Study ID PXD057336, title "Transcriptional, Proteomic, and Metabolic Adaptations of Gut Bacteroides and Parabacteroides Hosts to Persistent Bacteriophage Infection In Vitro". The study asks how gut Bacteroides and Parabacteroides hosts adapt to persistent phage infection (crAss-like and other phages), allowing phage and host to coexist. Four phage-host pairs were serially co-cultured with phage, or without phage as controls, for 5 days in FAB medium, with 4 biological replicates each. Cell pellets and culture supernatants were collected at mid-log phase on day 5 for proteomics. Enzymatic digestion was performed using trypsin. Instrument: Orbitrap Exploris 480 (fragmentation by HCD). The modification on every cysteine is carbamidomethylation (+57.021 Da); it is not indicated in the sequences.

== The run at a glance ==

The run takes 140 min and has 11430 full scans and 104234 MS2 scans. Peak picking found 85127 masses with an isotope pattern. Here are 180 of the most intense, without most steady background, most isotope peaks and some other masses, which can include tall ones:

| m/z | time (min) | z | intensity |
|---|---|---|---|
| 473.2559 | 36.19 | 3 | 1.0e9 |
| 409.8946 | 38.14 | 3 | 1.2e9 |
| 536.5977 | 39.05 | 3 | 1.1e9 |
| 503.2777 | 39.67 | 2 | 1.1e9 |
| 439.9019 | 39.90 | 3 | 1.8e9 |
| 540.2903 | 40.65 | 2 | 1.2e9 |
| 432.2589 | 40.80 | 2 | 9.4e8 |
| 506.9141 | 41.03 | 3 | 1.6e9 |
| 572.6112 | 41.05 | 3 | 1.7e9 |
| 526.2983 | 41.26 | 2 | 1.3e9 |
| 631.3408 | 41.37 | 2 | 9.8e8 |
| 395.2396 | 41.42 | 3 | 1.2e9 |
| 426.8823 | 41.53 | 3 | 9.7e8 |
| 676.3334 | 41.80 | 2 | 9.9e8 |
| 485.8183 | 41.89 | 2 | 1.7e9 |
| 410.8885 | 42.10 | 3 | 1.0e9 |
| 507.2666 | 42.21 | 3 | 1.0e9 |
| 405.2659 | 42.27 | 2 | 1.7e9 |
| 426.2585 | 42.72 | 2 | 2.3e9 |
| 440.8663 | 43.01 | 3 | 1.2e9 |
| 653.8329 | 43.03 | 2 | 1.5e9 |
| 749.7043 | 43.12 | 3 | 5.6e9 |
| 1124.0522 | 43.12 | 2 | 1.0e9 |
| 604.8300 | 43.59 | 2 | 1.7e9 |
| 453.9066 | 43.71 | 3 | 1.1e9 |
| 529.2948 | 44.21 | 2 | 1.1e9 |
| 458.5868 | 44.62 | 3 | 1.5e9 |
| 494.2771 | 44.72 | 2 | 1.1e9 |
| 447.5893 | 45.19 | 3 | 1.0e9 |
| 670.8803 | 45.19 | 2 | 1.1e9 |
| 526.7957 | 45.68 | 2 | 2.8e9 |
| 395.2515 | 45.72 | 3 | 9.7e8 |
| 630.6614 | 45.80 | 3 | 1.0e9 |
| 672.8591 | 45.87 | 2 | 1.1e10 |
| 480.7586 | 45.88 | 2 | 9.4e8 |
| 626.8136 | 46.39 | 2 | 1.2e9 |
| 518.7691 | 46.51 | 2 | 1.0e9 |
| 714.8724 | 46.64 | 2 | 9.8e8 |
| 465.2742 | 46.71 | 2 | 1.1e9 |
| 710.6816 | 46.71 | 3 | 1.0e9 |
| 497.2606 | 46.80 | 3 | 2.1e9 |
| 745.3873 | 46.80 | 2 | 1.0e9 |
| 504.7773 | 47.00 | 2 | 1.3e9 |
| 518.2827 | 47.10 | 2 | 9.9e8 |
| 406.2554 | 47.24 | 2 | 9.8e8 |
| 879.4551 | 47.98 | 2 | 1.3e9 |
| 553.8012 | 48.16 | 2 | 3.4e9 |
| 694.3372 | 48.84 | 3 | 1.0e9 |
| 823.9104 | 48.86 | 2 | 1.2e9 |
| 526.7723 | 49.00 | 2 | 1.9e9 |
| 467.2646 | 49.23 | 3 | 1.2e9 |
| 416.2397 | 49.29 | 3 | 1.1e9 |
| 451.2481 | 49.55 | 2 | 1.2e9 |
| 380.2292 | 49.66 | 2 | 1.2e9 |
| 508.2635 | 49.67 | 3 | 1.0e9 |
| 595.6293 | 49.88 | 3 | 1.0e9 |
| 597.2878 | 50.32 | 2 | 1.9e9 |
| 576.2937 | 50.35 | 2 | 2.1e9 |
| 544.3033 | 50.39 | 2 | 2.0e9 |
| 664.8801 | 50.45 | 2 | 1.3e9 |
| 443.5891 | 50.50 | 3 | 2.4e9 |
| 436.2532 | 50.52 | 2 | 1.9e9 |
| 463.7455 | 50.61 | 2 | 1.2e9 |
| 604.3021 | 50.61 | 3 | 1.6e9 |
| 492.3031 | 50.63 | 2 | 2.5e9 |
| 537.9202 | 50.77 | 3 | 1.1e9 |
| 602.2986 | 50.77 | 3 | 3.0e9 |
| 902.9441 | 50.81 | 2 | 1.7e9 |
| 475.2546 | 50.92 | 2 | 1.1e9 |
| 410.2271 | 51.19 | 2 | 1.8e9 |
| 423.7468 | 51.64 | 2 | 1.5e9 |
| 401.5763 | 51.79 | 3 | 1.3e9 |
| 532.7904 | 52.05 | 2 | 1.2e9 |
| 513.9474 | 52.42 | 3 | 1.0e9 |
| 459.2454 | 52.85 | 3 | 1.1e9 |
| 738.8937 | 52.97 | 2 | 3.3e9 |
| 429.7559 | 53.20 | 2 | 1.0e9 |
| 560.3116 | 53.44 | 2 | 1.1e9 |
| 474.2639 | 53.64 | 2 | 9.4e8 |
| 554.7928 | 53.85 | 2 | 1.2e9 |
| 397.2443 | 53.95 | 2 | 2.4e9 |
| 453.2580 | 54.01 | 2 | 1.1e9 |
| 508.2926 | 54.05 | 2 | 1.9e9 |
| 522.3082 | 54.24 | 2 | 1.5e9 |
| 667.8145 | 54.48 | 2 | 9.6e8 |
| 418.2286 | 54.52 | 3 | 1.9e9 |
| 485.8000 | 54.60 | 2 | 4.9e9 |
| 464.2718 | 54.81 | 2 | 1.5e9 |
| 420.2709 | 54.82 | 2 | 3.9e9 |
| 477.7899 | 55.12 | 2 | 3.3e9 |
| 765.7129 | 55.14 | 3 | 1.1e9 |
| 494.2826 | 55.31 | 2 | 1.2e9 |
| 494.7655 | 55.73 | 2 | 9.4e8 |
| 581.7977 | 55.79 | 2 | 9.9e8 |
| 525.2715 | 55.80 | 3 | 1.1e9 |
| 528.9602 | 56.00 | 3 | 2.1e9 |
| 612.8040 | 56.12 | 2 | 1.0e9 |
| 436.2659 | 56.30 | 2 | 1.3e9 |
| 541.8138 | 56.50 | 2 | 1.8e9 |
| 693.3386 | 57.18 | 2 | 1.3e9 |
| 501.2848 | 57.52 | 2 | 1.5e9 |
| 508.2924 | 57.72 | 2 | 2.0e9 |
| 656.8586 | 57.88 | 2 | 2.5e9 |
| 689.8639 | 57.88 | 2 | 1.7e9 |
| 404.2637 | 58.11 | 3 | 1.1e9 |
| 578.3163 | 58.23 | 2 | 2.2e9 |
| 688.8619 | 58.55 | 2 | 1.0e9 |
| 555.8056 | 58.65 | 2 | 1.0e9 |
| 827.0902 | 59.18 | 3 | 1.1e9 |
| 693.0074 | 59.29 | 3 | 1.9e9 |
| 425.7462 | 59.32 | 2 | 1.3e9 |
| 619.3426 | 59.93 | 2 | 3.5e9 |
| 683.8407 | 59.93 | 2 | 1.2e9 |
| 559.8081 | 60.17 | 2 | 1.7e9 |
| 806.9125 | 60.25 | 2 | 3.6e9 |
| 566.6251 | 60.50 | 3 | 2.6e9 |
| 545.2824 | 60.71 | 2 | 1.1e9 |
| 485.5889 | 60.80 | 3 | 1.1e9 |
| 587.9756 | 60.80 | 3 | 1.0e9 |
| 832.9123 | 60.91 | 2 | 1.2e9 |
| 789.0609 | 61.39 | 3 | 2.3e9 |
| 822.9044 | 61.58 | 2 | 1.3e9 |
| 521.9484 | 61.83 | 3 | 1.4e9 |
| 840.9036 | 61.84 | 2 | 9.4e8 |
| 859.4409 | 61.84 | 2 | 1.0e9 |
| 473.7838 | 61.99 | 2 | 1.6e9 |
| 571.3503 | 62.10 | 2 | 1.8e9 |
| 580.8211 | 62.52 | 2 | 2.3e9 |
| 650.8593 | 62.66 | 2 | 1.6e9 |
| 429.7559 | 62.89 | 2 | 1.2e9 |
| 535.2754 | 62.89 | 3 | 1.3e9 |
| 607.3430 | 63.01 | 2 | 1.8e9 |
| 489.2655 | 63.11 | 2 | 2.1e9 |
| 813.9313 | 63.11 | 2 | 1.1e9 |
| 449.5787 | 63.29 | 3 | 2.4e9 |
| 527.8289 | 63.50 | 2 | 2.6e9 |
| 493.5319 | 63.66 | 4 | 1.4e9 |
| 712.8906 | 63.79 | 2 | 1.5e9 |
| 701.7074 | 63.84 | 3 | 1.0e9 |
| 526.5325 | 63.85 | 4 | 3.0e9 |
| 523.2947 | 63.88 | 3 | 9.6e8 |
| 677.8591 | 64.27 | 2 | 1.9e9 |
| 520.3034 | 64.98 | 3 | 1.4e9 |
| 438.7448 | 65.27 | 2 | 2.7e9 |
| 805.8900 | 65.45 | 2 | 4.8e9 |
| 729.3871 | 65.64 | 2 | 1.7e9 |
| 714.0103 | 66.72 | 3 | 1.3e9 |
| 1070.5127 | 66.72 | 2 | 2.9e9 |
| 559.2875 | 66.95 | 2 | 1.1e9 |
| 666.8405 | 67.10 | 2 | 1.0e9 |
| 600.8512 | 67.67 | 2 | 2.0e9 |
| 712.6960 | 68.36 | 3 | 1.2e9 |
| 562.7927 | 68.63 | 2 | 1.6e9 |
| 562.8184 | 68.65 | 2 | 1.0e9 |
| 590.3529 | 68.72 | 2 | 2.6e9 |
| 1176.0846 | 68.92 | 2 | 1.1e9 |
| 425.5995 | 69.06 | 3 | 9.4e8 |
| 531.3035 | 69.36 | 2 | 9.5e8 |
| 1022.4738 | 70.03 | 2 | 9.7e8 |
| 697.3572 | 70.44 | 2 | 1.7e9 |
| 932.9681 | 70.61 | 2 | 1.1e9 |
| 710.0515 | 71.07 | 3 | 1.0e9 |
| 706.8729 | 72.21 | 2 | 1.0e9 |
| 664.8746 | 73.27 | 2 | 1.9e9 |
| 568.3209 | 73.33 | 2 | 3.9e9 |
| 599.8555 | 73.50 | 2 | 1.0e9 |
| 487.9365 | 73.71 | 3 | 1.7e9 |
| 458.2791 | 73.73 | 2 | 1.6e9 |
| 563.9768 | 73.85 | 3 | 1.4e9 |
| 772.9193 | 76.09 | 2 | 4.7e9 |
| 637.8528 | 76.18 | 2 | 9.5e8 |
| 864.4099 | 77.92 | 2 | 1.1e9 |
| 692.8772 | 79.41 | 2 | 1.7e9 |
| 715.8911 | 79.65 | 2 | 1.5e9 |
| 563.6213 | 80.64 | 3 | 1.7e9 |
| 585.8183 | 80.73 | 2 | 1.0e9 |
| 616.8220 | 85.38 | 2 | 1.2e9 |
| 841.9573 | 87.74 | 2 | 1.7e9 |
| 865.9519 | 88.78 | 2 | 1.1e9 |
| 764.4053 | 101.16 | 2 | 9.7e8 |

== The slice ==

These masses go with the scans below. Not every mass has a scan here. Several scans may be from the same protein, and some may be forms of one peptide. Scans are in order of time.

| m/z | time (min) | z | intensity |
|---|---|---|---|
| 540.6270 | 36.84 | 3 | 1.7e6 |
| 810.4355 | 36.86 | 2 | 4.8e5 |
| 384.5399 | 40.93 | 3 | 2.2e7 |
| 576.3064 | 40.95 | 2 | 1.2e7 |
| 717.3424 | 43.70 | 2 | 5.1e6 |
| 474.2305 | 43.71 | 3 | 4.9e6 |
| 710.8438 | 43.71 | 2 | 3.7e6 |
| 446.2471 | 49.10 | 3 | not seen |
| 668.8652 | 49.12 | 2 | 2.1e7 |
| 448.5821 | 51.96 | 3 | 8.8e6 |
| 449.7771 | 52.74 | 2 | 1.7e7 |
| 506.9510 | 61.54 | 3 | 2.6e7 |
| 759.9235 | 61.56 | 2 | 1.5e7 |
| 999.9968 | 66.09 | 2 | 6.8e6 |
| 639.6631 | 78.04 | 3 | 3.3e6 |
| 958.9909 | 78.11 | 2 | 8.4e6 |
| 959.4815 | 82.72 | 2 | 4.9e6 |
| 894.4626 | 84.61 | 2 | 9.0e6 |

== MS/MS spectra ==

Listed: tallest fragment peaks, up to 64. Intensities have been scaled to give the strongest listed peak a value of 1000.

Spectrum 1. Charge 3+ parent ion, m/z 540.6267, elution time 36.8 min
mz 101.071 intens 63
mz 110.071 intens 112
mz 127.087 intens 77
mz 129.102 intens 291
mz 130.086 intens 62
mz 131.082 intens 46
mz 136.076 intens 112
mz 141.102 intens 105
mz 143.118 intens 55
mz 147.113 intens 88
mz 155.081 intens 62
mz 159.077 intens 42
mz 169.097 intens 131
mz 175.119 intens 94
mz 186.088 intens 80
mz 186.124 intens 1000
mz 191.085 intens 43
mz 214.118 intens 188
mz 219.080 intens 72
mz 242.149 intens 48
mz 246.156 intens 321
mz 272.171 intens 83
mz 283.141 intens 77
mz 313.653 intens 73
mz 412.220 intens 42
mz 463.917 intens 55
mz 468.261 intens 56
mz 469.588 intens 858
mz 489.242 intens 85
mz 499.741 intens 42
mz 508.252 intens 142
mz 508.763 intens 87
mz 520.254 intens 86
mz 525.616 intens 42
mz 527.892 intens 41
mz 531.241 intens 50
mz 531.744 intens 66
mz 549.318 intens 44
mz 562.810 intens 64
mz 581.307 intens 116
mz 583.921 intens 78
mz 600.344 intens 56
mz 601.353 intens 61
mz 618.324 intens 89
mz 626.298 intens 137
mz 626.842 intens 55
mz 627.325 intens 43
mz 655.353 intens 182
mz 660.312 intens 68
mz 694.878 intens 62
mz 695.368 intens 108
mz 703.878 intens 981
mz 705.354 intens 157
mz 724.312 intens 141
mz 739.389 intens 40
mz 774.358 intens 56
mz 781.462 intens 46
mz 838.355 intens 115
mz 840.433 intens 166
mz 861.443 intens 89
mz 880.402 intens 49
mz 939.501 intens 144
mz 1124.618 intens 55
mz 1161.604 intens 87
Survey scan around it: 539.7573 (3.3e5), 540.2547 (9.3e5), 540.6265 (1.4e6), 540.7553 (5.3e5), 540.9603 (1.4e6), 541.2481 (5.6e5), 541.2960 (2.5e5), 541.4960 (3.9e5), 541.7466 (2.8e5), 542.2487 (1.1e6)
Identified fragments: 175.12 [y1 +R], 246.16 [y2 +A], 489.24 [y4 +QD], 626.30 [y5 +H], 313.65 [y5 2+], 739.39 [y6 +I], 840.43 [y7 +T], 939.50 [y8 +V], 1124.62 [y10 +GK], 562.81 [y10 2+], 626.84 [y11 2+ +Q], 655.35 [y12 2+ +G], 703.88 [y13 2+ +P], 469.59 [y13 3+], 214.12 [b2 +NV], 618.32 [y11-NH3 2+], 694.88 [y13-H2O 2+], 695.37 [y13-NH3 2+], 186.12 [a2], 127.09 [internal-PG-CO], 155.08 [internal-PG], 186.09 [internal-GQ], 283.14 [internal-PGQ], 101.07 [Imm-Q], 110.07 [Imm-H]
Suggested sequence: NVPGQGKVTIHQDAR
Assignment confidence: secure, 99%
Next best: none
Protein: Sporulation related domain protein (BILFYP9_04866, A0A6N2XI74, Bacteroides intestinalis)

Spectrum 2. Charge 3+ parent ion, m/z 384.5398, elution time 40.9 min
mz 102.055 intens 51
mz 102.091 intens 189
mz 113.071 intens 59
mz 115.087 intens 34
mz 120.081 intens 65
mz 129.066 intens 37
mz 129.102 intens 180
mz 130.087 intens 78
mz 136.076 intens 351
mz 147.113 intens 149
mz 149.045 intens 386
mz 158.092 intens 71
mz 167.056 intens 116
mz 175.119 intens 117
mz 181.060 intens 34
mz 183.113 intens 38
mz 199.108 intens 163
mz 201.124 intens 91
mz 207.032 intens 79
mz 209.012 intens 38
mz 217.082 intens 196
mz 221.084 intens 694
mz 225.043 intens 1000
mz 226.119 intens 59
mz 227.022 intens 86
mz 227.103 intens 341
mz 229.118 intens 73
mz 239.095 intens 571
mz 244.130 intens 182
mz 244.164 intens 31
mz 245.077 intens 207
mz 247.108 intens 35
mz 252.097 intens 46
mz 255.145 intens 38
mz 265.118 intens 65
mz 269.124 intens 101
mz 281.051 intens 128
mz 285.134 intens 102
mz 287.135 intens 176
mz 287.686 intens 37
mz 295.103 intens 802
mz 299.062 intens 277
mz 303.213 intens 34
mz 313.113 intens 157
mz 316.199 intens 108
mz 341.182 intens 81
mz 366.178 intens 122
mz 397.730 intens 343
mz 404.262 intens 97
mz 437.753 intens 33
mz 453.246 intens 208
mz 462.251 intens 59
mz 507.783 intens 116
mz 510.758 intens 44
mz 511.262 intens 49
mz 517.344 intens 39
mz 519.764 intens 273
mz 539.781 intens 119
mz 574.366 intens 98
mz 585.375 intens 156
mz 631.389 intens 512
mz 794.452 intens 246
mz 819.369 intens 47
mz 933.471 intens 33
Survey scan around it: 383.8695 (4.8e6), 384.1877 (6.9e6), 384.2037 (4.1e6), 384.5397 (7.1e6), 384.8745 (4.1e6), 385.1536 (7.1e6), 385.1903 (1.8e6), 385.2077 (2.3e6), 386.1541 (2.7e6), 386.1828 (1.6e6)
Identified fragments: 175.12 [y1 +R], 303.21 [y2 +K], 404.26 [y3 +T], 517.34 [y4 +L], 574.37 [y5 +G], 287.69 [y5 2+], 631.39 [y6 +G], 316.20 [y6 2+], 794.45 [y7 +Y], 397.73 [y7 2+], 462.25 [y8 2+ +E], 519.76 [y9 2+ +D], 229.12 [b2 +ID], 158.09 [y1-NH3], 453.25 [y8-H2O 2+], 510.76 [y9-H2O 2+], 201.12 [a2], 102.06 [Imm-E], 136.08 [Imm-Y], 511.26 [y9-H2O 2+ 13C]
Suggested sequence: IDEYGGLTKR
Assignment confidence: secure, 99%
Next best: none
Protein: Acyltransferase (DWZ32_00645, A0AB37MGE4, Bacteroides intestinalis)

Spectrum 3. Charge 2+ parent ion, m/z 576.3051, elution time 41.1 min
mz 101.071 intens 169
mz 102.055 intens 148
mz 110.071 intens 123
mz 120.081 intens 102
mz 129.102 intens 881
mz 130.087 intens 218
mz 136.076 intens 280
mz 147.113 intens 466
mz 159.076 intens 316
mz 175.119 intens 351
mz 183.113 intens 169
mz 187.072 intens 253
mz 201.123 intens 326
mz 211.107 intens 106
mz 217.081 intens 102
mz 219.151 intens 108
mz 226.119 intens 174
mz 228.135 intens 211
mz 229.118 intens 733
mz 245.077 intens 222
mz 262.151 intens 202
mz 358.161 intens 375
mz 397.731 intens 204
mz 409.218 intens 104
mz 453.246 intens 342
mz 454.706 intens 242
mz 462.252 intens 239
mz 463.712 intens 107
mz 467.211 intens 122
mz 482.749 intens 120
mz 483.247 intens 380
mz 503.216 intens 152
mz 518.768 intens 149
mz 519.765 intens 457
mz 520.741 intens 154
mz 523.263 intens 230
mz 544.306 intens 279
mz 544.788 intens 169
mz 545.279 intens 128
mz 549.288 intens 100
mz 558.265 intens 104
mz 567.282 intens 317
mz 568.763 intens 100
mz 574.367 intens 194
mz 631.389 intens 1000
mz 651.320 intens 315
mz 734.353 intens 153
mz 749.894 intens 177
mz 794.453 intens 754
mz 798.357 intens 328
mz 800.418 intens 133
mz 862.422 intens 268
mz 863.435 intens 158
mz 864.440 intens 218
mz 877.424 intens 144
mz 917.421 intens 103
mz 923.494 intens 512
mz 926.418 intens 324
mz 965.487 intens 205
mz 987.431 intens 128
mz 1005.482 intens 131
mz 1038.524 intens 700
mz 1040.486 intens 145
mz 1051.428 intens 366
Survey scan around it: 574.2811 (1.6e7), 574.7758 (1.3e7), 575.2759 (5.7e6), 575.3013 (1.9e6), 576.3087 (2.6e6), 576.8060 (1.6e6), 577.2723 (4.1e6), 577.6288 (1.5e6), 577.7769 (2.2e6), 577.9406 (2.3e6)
Same neutral mass as scan 2, in a different charge state and at about the same time. The peaks in common include scan 2's b2, y1, y5, y6, y7, y7 2+, y8 2+ and y9 2+.
Identified fragments: 175.12 [y1 +R], 574.37 [y5], 631.39 [y6 +G], 794.45 [y7 +Y], 397.73 [y7 2+], 923.49 [y8 +E], 462.25 [y8 2+], 1038.52 [y9 +D], 519.77 [y9 2+], 229.12 [b2 +ID], 358.16 [b3 +E], 453.25 [y8-H2O 2+], 211.11 [b2-H2O], 503.22 [b4-H2O], 201.12 [a2], 217.08 [internal-DE-CO], 245.08 [internal-DE], 102.06 [Imm-E], 136.08 [Imm-Y]
Suggested sequence: IDEYGGLTKR
Assignment confidence: secure, 99%
Next best: none
Protein: Acyltransferase (DWZ32_00645, A0AB37MGE4, Bacteroides intestinalis)
Probable second peptide in the scan: LNQM[Oxidation]QNFSR, charge 2, m/z 577.27; its peaks: 228.14 [b2], 262.15 [y2], 409.22 [y3], 523.26 [y4], 651.32 [y5], 798.36 [y6], 926.42 [y7]

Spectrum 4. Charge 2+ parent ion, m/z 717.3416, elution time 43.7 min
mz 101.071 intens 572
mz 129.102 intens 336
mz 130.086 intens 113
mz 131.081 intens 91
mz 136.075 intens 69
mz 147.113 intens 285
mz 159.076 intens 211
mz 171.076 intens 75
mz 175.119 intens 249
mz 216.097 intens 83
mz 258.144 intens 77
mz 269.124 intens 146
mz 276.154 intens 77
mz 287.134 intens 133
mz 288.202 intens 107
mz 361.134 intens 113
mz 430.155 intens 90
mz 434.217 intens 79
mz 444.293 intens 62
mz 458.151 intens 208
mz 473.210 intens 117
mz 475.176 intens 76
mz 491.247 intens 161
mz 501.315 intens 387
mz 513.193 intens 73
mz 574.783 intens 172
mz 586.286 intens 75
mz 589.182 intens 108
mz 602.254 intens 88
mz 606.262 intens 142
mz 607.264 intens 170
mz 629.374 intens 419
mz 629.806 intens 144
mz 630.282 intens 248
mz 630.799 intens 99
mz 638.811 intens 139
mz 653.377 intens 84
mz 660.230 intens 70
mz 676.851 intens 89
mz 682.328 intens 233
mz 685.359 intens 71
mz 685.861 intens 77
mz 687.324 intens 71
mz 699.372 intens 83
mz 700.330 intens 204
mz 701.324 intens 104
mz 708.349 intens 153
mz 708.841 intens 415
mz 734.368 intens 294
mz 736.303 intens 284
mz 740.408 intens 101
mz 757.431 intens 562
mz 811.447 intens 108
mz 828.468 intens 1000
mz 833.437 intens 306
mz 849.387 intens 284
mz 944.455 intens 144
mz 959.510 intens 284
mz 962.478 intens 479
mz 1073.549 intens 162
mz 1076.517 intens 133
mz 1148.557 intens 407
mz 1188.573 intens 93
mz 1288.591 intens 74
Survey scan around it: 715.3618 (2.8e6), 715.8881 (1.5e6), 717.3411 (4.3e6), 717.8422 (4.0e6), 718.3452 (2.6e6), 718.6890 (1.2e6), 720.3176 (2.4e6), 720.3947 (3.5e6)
Identified fragments: 175.12 [y1 +R], 288.20 [y2 +I], 444.29 [y4 +GV], 501.32 [y5 +G], 629.37 [y6 +Q], 757.43 [y7 +Q], 828.47 [y8 +A], 959.51 [y9 +M], 1073.55 [y10 +N], 1188.57 [y11 +D], 159.08 [b2 +TG], 361.13 [b4 +SD], 475.18 [b5 +N], 740.41 [y7-NH3], 811.45 [y8-NH3], 586.29 [y11-NH3 2+], 458.15 [b5-NH3], 660.23 [b7-NH3], 131.08 [a2], 101.07 [Imm-Q]
Suggested sequence: TGSDNMAQQGGVIR
Assignment confidence: secure, 99%
Next best: none
Protein: TonB-dependent receptor (DWX27_13670, A0A3E4KWN5, Bacteroides intestinalis)

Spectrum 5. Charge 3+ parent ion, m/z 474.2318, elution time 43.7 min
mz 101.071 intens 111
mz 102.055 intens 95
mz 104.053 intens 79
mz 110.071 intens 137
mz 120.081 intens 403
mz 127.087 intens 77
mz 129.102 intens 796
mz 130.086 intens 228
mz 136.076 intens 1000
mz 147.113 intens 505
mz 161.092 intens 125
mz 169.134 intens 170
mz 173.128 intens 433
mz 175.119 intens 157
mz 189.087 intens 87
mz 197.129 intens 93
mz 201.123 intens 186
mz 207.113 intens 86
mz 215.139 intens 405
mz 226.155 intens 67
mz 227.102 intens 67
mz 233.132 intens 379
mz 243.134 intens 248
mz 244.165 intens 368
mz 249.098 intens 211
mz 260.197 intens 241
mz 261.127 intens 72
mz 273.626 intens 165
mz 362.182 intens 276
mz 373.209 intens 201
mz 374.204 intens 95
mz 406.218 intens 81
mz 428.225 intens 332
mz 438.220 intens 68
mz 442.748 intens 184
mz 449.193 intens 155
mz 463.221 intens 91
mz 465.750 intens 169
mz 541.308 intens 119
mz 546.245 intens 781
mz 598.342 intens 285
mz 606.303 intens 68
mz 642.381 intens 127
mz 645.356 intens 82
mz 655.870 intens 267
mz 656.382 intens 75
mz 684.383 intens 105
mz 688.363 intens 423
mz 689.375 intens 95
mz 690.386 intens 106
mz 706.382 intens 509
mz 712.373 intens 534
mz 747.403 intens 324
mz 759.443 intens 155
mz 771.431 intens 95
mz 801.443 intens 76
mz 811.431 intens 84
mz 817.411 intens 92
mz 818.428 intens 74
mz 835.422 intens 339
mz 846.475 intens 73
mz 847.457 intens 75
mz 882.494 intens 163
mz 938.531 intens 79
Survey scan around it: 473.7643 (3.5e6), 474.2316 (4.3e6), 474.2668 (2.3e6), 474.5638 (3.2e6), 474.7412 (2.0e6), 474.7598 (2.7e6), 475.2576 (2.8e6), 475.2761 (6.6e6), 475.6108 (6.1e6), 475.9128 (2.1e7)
Identified fragments: 175.12 [y1 +R], 449.19 [y3 +NC], 546.25 [y4 +P], 273.63 [y4 2+], 428.23 [b4], 541.31 [b5 +L], 712.37 [b7 +GN], 438.22 [b8 2+ +Y], 684.38 [a7], 136.08 [Imm-Y]
Suggested sequence: RGVDLGNYPNCR
Assignment confidence: probable, 90%
Next best: none
Protein: TonB-dependent receptor (DWX27_13670, A0A3E4KWN5, Bacteroides intestinalis)

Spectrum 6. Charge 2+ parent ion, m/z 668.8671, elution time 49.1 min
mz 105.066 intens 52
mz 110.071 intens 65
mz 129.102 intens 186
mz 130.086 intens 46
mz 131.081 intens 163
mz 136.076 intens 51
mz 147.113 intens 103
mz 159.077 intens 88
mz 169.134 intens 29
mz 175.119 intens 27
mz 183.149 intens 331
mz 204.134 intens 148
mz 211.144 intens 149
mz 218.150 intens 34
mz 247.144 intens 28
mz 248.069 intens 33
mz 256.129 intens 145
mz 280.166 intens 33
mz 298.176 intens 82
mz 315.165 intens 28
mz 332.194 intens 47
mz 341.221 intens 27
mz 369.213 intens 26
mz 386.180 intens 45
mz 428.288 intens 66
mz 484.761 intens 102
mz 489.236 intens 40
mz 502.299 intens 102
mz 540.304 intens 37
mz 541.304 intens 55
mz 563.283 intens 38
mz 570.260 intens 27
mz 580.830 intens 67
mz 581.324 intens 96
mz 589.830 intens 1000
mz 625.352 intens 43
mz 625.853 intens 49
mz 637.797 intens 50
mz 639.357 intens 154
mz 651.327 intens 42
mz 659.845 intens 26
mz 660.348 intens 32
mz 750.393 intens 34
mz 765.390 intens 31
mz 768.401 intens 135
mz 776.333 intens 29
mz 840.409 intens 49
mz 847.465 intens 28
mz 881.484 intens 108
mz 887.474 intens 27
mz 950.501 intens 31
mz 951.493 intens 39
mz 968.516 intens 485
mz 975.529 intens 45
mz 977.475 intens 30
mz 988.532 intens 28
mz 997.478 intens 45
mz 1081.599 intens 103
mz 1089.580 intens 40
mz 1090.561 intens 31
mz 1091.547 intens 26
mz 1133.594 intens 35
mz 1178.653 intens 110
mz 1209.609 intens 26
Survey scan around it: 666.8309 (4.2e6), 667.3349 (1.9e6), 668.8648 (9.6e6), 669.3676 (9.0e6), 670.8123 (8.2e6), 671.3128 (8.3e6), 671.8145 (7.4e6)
Identified fragments: 147.11 [y1 +K], 204.13 [y2 +G], 332.19 [y3 +Q], 502.30 [y5 +GL], 639.36 [y6 +H], 768.40 [y7 +E], 881.48 [y8 +L], 968.52 [y9 +S], 484.76 [y9 2+], 1081.60 [y10 +I], 541.30 [y10 2+], 1178.65 [y11 +P], 589.83 [y11 2+], 625.35 [y12 2+ +A], 159.08 [b2 +SA], 256.13 [b3 +P], 369.21 [b4 +I], 1133.59 [b11], 129.10 [y1-H2O], 130.09 [y1-NH3], 315.17 [y3-NH3], 750.39 [y7-H2O], 950.50 [y9-H2O], 951.49 [y9-NH3], 580.83 [y11-H2O 2+], 131.08 [a2], 341.22 [a4], 660.35 [precursor-NH3 2+], 183.15 [internal-PI-CO], 211.14 [internal-PI], 280.17 [internal-PIS-H2O], 298.18 [internal-PIS], 540.30 [internal-PISLE], 110.07 [Imm-H], 625.85 [y12 2+ 13C]
Suggested sequence: SAPISLEHGLQGK
Assignment confidence: secure, 99%
Next best: none
Protein: TonB-dependent receptor (DWX27_13670, A0A3E4KWN5, Bacteroides intestinalis)

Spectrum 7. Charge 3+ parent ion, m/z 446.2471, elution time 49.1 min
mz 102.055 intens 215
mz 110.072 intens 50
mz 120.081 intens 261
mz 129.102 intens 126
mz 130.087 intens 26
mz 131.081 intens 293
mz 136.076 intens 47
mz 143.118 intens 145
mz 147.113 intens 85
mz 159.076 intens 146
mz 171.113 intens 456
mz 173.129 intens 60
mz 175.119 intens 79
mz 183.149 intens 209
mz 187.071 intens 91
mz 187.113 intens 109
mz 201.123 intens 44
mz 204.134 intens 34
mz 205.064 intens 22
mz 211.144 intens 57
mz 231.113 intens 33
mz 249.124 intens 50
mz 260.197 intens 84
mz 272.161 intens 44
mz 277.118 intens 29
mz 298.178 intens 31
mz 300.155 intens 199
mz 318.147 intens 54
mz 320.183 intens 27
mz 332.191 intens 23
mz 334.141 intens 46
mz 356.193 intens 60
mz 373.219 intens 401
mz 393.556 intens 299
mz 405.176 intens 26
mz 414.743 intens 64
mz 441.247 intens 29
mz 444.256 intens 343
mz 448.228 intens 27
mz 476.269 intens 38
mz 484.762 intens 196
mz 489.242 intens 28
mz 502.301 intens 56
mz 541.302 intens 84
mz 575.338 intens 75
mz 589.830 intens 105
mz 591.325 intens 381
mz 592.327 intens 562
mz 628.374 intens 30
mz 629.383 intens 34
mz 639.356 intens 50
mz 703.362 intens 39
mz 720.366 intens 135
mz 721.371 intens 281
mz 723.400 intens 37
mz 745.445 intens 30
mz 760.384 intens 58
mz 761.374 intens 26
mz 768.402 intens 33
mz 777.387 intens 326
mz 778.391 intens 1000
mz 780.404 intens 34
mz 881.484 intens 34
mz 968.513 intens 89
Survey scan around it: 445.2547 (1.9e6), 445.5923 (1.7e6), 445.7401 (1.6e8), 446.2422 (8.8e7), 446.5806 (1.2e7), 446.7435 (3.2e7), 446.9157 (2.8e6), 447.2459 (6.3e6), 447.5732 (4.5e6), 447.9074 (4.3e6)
The same neutral mass as scan 6, in a different charge state and at about the same time. Recurring here: that scan's y5, y6, y7, y8, y9, y9 2+, y10 2+ and y11 2+.
Identified fragments: 147.11 [y1 +K], 204.13 [y2 +G], 332.19 [y3 +Q], 502.30 [y5 +GL], 639.36 [y6 +H], 320.18 [y6 2+], 768.40 [y7 +E], 881.48 [y8 +L], 441.25 [y8 2+], 968.51 [y9 +S], 484.76 [y9 2+], 541.30 [y10 2+ +I], 589.83 [y11 2+ +P], 393.56 [y11 3+], 159.08 [b2 +SA], 129.10 [y1-H2O], 130.09 [y1-NH3], 131.08 [a2], 102.06 [Imm-E], 110.07 [Imm-H]
Suggested sequence: SAPISLEHGLQGK
Assignment confidence: secure, 99%
Next best: none
Protein: TonB-dependent receptor (DWX27_13670, A0A3E4KWN5, Bacteroides intestinalis)

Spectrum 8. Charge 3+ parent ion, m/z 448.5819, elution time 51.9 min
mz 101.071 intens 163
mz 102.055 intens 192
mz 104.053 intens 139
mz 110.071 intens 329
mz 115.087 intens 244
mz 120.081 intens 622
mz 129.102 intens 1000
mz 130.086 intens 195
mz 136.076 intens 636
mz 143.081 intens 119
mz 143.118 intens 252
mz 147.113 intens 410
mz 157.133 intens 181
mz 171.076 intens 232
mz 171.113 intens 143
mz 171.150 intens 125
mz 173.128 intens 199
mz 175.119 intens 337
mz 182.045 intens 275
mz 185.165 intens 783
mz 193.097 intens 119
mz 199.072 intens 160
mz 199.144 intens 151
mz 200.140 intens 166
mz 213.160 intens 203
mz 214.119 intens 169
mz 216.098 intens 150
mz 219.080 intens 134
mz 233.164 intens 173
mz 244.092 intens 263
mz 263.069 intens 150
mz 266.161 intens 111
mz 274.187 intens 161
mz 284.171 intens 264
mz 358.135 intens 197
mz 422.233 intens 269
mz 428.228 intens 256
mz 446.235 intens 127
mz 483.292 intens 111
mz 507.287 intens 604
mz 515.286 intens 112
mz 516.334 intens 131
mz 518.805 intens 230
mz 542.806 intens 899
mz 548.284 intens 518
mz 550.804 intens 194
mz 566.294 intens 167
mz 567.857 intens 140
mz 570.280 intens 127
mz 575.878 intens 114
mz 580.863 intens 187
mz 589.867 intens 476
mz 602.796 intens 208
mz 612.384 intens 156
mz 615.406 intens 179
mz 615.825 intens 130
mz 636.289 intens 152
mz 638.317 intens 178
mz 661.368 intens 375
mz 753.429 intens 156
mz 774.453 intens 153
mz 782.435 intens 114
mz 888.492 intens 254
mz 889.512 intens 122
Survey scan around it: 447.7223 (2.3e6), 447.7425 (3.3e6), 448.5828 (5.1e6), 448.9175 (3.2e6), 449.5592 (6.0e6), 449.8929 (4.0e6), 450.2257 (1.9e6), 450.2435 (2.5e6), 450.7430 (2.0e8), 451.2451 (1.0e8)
Identified fragments: 147.11 [y1 +K], 284.17 [y2 +H], 548.28 [y4 +TY], 661.37 [y5 +L], 774.45 [y6 +L], 888.49 [y7 +N], 566.29 [y9 2+ +NE], 615.83 [y10 2+ +V], 213.16 [b2 +IV], 129.10 [y1-H2O], 130.09 [y1-NH3], 266.16 [y2-H2O], 185.17 [a2], 358.14 [internal-NEN], 102.06 [Imm-E], 110.07 [Imm-H], 136.08 [Imm-Y]
Suggested sequence: IVNENLLTYHK
Assignment confidence: secure, 99%
Next best: none
Protein: TonB-dependent receptor (DWX27_13670, A0A3E4KWN5, Bacteroides intestinalis)

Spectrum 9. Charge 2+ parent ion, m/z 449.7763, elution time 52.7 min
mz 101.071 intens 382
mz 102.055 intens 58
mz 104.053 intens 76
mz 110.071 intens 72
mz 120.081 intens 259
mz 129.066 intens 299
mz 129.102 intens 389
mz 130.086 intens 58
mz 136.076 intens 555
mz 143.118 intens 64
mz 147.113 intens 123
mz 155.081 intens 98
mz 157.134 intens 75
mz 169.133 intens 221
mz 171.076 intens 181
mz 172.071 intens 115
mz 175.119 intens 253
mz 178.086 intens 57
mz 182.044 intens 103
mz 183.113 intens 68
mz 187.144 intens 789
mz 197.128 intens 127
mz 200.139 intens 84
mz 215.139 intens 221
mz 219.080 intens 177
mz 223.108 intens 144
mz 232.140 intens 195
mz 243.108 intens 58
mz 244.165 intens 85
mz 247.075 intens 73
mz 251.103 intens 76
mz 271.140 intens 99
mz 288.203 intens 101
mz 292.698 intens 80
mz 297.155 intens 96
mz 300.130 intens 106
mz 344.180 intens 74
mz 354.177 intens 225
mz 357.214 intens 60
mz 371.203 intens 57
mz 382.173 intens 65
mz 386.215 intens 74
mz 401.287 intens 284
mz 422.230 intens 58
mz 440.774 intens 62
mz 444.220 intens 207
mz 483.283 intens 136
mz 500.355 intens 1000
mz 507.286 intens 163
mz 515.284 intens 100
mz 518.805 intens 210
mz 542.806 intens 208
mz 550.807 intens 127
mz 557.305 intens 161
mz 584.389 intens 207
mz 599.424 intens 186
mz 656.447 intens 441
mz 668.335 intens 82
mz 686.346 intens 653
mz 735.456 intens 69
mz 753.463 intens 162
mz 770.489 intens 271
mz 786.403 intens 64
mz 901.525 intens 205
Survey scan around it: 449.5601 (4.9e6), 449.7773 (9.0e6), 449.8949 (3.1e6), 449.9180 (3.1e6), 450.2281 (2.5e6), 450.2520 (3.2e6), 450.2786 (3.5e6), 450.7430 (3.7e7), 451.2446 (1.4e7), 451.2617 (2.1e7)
Identified fragments: 175.12 [y1 +R], 288.20 [y2 +I], 401.29 [y3 +L], 500.36 [y4 +V], 599.42 [y5 +V], 656.45 [y6 +G], 770.49 [y7 +N], 129.07 [b2 +GA], 243.11 [b3 +N], 300.13 [b4 +G], 753.46 [y7-NH3], 382.17 [b5-NH3], 101.07 [a2], 440.77 [precursor-H2O 2+], 271.14 [internal-NGV]
Suggested sequence: GANGVVLIR
Assignment confidence: secure, 99%
Next best: none
Protein: TonB-dependent receptor (DWX27_13670, A0A3E4KWN5, Bacteroides intestinalis)
Probable second peptide in the scan: TIELPDGR, charge 2, m/z 450.74; its peaks: 215.14 [b2], 232.14 [y2], 344.18 [b3], 444.22 [y4], 557.31 [y5], 686.35 [y6]

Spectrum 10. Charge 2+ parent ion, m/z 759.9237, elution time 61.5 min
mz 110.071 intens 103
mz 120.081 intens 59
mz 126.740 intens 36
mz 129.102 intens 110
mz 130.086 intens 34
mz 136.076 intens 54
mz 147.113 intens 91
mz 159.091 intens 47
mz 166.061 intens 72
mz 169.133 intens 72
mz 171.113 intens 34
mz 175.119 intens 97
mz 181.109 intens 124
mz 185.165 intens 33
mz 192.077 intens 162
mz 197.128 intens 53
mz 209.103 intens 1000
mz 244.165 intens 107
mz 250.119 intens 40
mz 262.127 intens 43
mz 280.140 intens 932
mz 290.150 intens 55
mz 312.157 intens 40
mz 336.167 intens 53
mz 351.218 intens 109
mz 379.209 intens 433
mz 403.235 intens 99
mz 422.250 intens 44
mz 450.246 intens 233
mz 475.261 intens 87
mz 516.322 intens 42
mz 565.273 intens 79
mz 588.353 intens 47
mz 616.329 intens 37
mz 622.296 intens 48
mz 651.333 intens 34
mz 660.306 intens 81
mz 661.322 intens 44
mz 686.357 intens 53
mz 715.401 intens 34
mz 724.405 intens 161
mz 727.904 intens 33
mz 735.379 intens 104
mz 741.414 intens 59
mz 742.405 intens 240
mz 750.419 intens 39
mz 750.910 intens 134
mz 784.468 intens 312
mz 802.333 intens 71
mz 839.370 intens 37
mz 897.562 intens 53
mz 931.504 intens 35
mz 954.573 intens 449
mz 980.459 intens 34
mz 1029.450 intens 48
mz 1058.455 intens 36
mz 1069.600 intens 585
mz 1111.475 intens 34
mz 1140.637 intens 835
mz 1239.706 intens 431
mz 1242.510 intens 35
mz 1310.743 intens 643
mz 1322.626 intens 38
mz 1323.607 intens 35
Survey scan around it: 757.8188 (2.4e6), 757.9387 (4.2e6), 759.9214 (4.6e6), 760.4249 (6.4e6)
Identified fragments: 175.12 [y1 +R], 475.26 [y4 +SVN], 784.47 [y7 +PVI], 954.57 [y9 +GL], 1069.60 [y10 +N[Deamidated]], 1140.64 [y11 +A], 1239.71 [y12 +V], 1310.74 [y13 +A], 724.41 [y14 2+ +H], 209.10 [b2 +AH], 280.14 [b3 +A], 379.21 [b4 +V], 450.25 [b5 +A], 565.27 [b6 +N[Deamidated]], 622.30 [b7 +G], 735.38 [b8 +L], 931.50 [b10 +PV], 715.40 [y14-H2O 2+], 262.13 [b3-H2O], 181.11 [a2], 422.25 [a5], 169.13 [internal-PV-CO], 171.11 [internal-AV], 197.13 [internal-PV], 110.07 [Imm-H]
Suggested sequence: AHAVAN[Deamidated]GLPVISVNR
Assignment confidence: secure, 99%
Next best: none
Protein: Acyltransferase (DWZ32_00645, A0AB37MGE4, Bacteroides intestinalis)

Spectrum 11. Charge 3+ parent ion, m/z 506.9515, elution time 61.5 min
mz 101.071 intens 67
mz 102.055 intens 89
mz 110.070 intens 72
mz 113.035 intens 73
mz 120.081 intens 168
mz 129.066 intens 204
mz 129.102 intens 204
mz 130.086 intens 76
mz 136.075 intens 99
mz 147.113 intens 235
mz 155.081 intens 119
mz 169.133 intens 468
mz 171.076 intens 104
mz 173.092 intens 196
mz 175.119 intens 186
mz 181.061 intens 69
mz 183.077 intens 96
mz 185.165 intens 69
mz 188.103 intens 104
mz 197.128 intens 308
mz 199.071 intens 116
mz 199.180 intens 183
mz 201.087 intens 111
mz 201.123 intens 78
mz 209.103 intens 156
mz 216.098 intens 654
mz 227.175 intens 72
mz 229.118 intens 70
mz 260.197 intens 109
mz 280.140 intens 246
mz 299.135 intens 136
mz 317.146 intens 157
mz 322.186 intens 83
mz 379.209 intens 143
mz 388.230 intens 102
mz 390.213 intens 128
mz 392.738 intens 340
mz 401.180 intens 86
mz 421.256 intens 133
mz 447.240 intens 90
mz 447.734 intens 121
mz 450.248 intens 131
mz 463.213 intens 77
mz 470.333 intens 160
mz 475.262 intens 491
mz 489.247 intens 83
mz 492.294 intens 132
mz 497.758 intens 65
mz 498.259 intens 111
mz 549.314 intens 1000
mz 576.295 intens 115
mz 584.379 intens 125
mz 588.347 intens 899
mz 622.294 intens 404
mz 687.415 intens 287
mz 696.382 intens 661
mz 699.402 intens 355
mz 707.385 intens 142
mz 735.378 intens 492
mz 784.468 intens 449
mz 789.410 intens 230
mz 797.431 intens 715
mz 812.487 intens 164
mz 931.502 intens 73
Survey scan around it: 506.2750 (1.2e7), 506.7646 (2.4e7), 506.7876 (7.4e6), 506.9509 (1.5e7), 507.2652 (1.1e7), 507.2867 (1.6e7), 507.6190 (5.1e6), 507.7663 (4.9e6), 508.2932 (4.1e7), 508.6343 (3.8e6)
The same neutral mass as scan 10, at another charge and at about the same time. Recurring here: scan 10's b4, b5, b7, b8, b10, y1, y4 and y7.
Identified fragments: 175.12 [y1 +R], 388.23 [y3 +VN], 475.26 [y4 +S], 588.35 [y5 +I], 687.42 [y6 +V], 784.47 [y7 +P], 392.74 [y7 2+], 209.10 [b2 +AH], 280.14 [b3 +A], 379.21 [b4 +V], 450.25 [b5 +A], 622.29 [b7 +N[Deamidated]G], 735.38 [b8 +L], 931.50 [b10 +PV], 707.39 [a8], 110.07 [Imm-H]
Suggested sequence: AHAVAN[Deamidated]GLPVISVNR
Assignment confidence: probable, 95%
Next best: none
Protein: Acyltransferase (DWZ32_00645, A0AB37MGE4, Bacteroides intestinalis)

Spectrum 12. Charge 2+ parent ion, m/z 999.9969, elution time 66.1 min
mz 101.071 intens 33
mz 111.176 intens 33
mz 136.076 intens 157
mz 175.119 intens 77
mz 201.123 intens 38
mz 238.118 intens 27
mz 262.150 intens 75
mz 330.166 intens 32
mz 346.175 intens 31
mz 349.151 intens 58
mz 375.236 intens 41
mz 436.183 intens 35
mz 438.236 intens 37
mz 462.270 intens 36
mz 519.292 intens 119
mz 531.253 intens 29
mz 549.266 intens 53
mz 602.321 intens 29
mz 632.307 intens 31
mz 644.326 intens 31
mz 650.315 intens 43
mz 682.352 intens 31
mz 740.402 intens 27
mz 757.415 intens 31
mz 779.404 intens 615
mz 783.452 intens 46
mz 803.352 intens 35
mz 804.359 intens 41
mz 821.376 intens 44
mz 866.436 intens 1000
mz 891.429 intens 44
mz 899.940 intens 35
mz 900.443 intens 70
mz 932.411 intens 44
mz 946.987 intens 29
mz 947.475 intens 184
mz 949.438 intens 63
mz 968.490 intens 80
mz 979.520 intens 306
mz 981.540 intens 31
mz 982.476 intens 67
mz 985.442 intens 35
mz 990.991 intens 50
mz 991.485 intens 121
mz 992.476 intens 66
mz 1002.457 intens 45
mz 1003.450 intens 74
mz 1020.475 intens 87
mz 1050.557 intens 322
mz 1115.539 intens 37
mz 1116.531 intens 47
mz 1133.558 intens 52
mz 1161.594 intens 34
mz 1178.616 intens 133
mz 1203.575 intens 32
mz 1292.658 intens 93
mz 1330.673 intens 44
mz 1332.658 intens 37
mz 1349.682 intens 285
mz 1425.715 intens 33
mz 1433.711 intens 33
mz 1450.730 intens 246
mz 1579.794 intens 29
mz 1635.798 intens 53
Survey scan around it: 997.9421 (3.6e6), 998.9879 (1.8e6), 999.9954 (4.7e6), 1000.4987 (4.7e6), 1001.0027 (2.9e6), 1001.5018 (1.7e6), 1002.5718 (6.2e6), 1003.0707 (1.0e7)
Identified fragments: 175.12 [y1 +R], 262.15 [y2 +S], 375.24 [y3 +L], 462.27 [y4 +S], 519.29 [y5 +G], 682.35 [y6 +Y], 779.40 [y7 +P], 866.44 [y8 +S], 979.52 [y9 +I], 1050.56 [y10 +A], 1178.62 [y11 +Q], 1292.66 [y12 +N], 1349.68 [y13 +G], 1450.73 [y14 +T], 1635.80 [y16 +GQ], 899.94 [y17 2+ +Y], 201.12 [b2 +LS], 549.27 [b5 +YGQ], 650.32 [b6 +T], 821.38 [b8 +GN], 949.44 [b9 +Q], 1020.48 [b10 +A], 1133.56 [b11 +I], 1161.59 [y11-NH3], 1332.66 [y13-NH3], 1433.71 [y14-NH3], 891.43 [y17-NH3 2+], 346.18 [b3-H2O], 531.25 [b5-H2O], 632.31 [b6-H2O], 804.36 [b8-NH3], 932.41 [b9-NH3], 1002.46 [b10-H2O], 1003.45 [b10-NH3], 1115.54 [b11-H2O], 1116.53 [b11-NH3], 1203.58 [b12-NH3], 992.48 [a10], 990.99 [precursor-H2O 2+], 991.49 [precursor-NH3 2+], 349.15 [internal-YGQ], 436.18 [internal-SYGQ], 101.07 [Imm-Q], 136.08 [Imm-Y], 900.44 [y17 2+ 13C]
Suggested sequence: LSYGQTGNQAISPYGSLSR
Assignment confidence: secure, 99%
Next best: none
Protein: TonB-dependent receptor (DWX27_13670, A0A3E4KWN5, Bacteroides intestinalis)

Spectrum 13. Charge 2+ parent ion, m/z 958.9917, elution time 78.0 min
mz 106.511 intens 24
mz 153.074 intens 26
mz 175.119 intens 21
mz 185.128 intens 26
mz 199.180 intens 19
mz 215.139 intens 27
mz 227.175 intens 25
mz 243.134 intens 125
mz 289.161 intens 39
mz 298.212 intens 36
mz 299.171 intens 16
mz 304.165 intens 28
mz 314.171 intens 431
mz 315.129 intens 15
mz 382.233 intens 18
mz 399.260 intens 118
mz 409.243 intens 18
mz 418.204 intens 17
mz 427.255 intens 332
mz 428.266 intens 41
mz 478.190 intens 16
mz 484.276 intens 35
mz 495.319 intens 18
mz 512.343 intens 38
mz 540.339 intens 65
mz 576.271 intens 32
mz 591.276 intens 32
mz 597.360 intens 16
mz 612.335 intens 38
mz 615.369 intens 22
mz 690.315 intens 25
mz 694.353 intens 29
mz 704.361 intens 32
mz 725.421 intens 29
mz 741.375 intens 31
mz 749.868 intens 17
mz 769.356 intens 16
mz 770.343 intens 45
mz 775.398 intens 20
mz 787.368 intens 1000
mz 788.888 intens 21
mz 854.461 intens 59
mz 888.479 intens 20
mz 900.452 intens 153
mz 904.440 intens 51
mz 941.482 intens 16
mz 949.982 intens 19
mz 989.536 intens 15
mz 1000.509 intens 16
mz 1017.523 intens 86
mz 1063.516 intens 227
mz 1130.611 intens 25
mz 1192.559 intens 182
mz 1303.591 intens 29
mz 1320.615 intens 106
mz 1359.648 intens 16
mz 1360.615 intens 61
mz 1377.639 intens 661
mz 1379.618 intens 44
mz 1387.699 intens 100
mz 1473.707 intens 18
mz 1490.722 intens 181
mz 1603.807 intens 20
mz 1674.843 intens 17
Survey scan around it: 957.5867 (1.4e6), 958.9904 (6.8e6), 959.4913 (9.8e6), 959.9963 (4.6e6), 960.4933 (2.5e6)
Identified fragments: 175.12 [y1 +R], 289.16 [y2 +N], 418.20 [y3 +E], 576.27 [y5 +GT], 690.32 [y6 +N], 787.37 [y7 +P], 900.45 [y8 +I], 1063.52 [y9 +Y], 1192.56 [y10 +E], 1320.62 [y11 +Q], 1377.64 [y12 +G], 1490.72 [y13 +I], 1603.81 [y14 +L], 1674.84 [y15 +A], 243.13 [b2 +IE], 314.17 [b3 +A], 427.26 [b4 +L], 540.34 [b5 +I], 597.36 [b6 +G], 725.42 [b7 +Q], 854.46 [b8 +E], 1017.52 [b9 +Y], 1130.61 [b10 +I], 769.36 [y7-H2O], 770.34 [y7-NH3], 1303.59 [y11-NH3], 1360.62 [y12-NH3], 1473.71 [y13-NH3], 409.24 [b4-H2O], 215.14 [a2], 399.26 [a4], 512.34 [a5], 949.98 [precursor-H2O 2+], 185.13 [internal-AL], 199.18 [internal-LI-CO], 227.18 [internal-LI], 298.21 [internal-ALI], 299.17 [internal-IGQ], 315.13 [internal-GQE], 478.19 [internal-GQEY]
Suggested sequence: IEALIGQEYIPNGTENR
Assignment confidence: secure, 99%
Next best: none
Protein: Sporulation related domain protein (BILFYP9_04866, A0A6N2XI74, Bacteroides intestinalis)

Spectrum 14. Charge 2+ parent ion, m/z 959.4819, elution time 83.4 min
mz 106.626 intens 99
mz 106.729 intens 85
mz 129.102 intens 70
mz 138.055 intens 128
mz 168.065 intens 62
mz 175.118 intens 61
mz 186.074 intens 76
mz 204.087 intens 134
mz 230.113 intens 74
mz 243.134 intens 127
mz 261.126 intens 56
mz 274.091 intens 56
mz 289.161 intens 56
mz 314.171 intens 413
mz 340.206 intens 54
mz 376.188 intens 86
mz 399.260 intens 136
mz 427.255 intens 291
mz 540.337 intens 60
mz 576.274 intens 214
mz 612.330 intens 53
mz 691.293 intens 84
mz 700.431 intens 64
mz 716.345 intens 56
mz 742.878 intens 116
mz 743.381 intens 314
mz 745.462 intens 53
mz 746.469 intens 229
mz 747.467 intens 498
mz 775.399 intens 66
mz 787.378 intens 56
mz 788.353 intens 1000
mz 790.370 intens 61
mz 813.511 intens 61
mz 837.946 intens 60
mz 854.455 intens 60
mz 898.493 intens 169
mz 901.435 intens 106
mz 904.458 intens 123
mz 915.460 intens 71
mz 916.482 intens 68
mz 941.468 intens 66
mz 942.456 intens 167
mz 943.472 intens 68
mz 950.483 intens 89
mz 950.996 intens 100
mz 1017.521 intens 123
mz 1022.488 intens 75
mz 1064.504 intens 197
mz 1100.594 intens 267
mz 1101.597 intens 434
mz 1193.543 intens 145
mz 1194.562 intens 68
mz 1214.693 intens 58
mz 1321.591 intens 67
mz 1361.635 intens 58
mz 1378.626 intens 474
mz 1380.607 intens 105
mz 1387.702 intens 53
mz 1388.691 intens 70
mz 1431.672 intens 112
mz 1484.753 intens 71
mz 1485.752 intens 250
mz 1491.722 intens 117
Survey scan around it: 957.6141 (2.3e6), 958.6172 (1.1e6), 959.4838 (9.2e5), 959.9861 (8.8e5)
Against scan 13, the neutral mass is about 0.98 Da heavier. Shared peaks include scan 13's b3, b4, b5, b8, b9, y1, y2 and y5. Moved by the same mass: scan 13's y6 to 691.29, y7 to 788.35, y8 to 901.44, y9 to 1064.50, y10 to 1193.54.
Identified fragments: 175.12 [y1 +R], 289.16 [y2 +N], 576.27 [y5 +GTE], 691.29 [y6 +N[Deamidated]], 788.35 [y7 +P], 901.44 [y8 +I], 1064.50 [y9 +Y], 1193.54 [y10 +E], 1321.59 [y11 +Q], 1378.63 [y12 +G], 1491.72 [y13 +I], 243.13 [b2 +IE], 314.17 [b3 +A], 427.26 [b4 +L], 540.34 [b5 +I], 854.46 [b8 +GQE], 1017.52 [b9 +Y], 399.26 [a4], 950.48 [precursor-H2O 2+]
Suggested sequence: IEALIGQEYIPN[Deamidated]GTENR
Assignment confidence: secure, 99%
Next best: none
Protein: Sporulation related domain protein (BILFYP9_04866, A0A6N2XI74, Bacteroides intestinalis)

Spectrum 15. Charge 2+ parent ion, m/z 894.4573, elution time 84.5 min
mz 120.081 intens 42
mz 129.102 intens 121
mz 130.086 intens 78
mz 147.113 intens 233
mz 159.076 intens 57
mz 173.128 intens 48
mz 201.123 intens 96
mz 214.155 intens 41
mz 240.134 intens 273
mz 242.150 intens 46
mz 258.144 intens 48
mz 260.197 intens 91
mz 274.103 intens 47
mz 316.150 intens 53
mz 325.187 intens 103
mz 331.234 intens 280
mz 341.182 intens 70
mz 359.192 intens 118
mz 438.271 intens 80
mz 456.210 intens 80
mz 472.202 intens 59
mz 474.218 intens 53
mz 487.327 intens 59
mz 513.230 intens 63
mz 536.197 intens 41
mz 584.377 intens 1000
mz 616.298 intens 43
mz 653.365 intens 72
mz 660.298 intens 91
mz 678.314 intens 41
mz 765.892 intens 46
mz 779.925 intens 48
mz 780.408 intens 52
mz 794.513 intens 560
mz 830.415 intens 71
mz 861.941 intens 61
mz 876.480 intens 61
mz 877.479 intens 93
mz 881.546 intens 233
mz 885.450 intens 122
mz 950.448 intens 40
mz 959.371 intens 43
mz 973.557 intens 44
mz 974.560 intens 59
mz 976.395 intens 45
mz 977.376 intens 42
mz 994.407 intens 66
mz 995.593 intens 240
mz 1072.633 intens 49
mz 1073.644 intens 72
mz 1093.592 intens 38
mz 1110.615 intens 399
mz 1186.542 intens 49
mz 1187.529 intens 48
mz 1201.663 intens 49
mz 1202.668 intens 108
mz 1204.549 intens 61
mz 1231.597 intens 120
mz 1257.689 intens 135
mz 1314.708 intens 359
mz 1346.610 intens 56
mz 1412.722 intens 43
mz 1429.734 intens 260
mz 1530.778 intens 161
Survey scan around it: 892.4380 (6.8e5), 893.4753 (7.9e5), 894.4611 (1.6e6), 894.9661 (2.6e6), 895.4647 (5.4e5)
Identified fragments: 147.11 [y1 +K], 260.20 [y2 +I], 331.23 [y3 +A], 487.33 [y5 +GV], 584.38 [y6 +P], 794.51 [y8 +PL], 881.55 [y9 +S], 995.59 [y10 +N], 1110.62 [y11 +D], 1257.69 [y12 +F], 1314.71 [y13 +G], 1429.73 [y14 +D], 1530.78 [y15 +T], 765.89 [y15 2+], 159.08 [b2 +GT], 258.14 [b3 +V], 359.19 [b4 +T], 474.22 [b5 +D], 678.31 [b7 +GF], 994.41 [b10 +DNS], 1204.55 [b12 +PL], 129.10 [y1-H2O], 130.09 [y1-NH3], 1093.59 [y11-NH3], 240.13 [b3-H2O], 341.18 [b4-H2O], 456.21 [b5-H2O], 513.23 [b6-H2O], 660.30 [b7-H2O], 976.40 [b10-H2O], 977.38 [b10-NH3], 1186.54 [b12-H2O], 1187.53 [b12-NH3], 885.45 [precursor-H2O 2+], 173.13 [internal-TV-CO], 201.12 [internal-TV], 274.10 [internal-TDG], 316.15 [internal-VTD], 325.19 [internal-PGVA], 438.27 [internal-PGVAI], 120.08 [Imm-F]
Suggested sequence: GTVTDGFDNSPLPGVAIK
Assignment confidence: probable, 90%
Next best: none
Protein: TonB-dependent receptor (DWX27_13670, A0A3E4KWN5, Bacteroides intestinalis)

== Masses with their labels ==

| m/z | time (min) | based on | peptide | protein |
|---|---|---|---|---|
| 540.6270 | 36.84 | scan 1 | NVPGQGKVTIHQDAR | Sporulation related domain protein (A0A6N2XI74) |
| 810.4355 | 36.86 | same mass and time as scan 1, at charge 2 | NVPGQGKVTIHQDAR | Sporulation related domain protein (A0A6N2XI74) |
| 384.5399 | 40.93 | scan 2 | IDEYGGLTKR | Acyltransferase (A0AB37MGE4) |
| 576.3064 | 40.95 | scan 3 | IDEYGGLTKR | Acyltransferase (A0AB37MGE4) |
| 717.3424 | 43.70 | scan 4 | TGSDNMAQQGGVIR | TonB-dependent receptor (A0A3E4KWN5) |
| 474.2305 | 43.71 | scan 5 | RGVDLGNYPNCR | TonB-dependent receptor (A0A3E4KWN5) |
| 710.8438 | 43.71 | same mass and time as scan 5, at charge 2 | RGVDLGNYPNCR | TonB-dependent receptor (A0A3E4KWN5) |
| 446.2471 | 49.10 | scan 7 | SAPISLEHGLQGK | TonB-dependent receptor (A0A3E4KWN5) |
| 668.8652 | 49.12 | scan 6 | SAPISLEHGLQGK | TonB-dependent receptor (A0A3E4KWN5) |
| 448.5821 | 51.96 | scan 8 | IVNENLLTYHK | TonB-dependent receptor (A0A3E4KWN5) |
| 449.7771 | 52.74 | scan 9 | GANGVVLIR | TonB-dependent receptor (A0A3E4KWN5) |
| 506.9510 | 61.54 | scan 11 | AHAVAN[Deamidated]GLPVISVNR | Acyltransferase (A0AB37MGE4) |
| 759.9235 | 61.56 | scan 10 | AHAVAN[Deamidated]GLPVISVNR | Acyltransferase (A0AB37MGE4) |
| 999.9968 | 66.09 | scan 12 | LSYGQTGNQAISPYGSLSR | TonB-dependent receptor (A0A3E4KWN5) |
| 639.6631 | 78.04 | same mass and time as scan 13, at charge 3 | IEALIGQEYIPNGTENR | Sporulation related domain protein (A0A6N2XI74) |
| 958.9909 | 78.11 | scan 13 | IEALIGQEYIPNGTENR | Sporulation related domain protein (A0A6N2XI74) |
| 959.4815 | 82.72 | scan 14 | IEALIGQEYIPN[Deamidated]GTENR | Sporulation related domain protein (A0A6N2XI74) |
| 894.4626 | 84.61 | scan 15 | GTVTDGFDNSPLPGVAIK | TonB-dependent receptor (A0A3E4KWN5) |

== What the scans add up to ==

- Scans 1, 13 and 14: 2 peptides of Sporulation related domain protein (BILFYP9_04866, A0A6N2XI74, Bacteroides intestinalis). These scans cover residues 31-62 of its 151 residues.
- Scans 2, 3, 10 and 11: 2 peptides of Acyltransferase (DWZ32_00645, A0AB37MGE4, Bacteroides intestinalis). These scans cover residues 203-217 and 282-291 of its 294 residues.
- Scans 4, 5, 6, 7, 8, 9, 12 and 15: 7 peptides of TonB-dependent receptor (DWX27_13670, A0A3E4KWN5, Bacteroides intestinalis). These scans cover residues 32-49, 137-149, 240-248, 412-425, 524-534, 659-677 and 1034-1045 of its 1055 residues.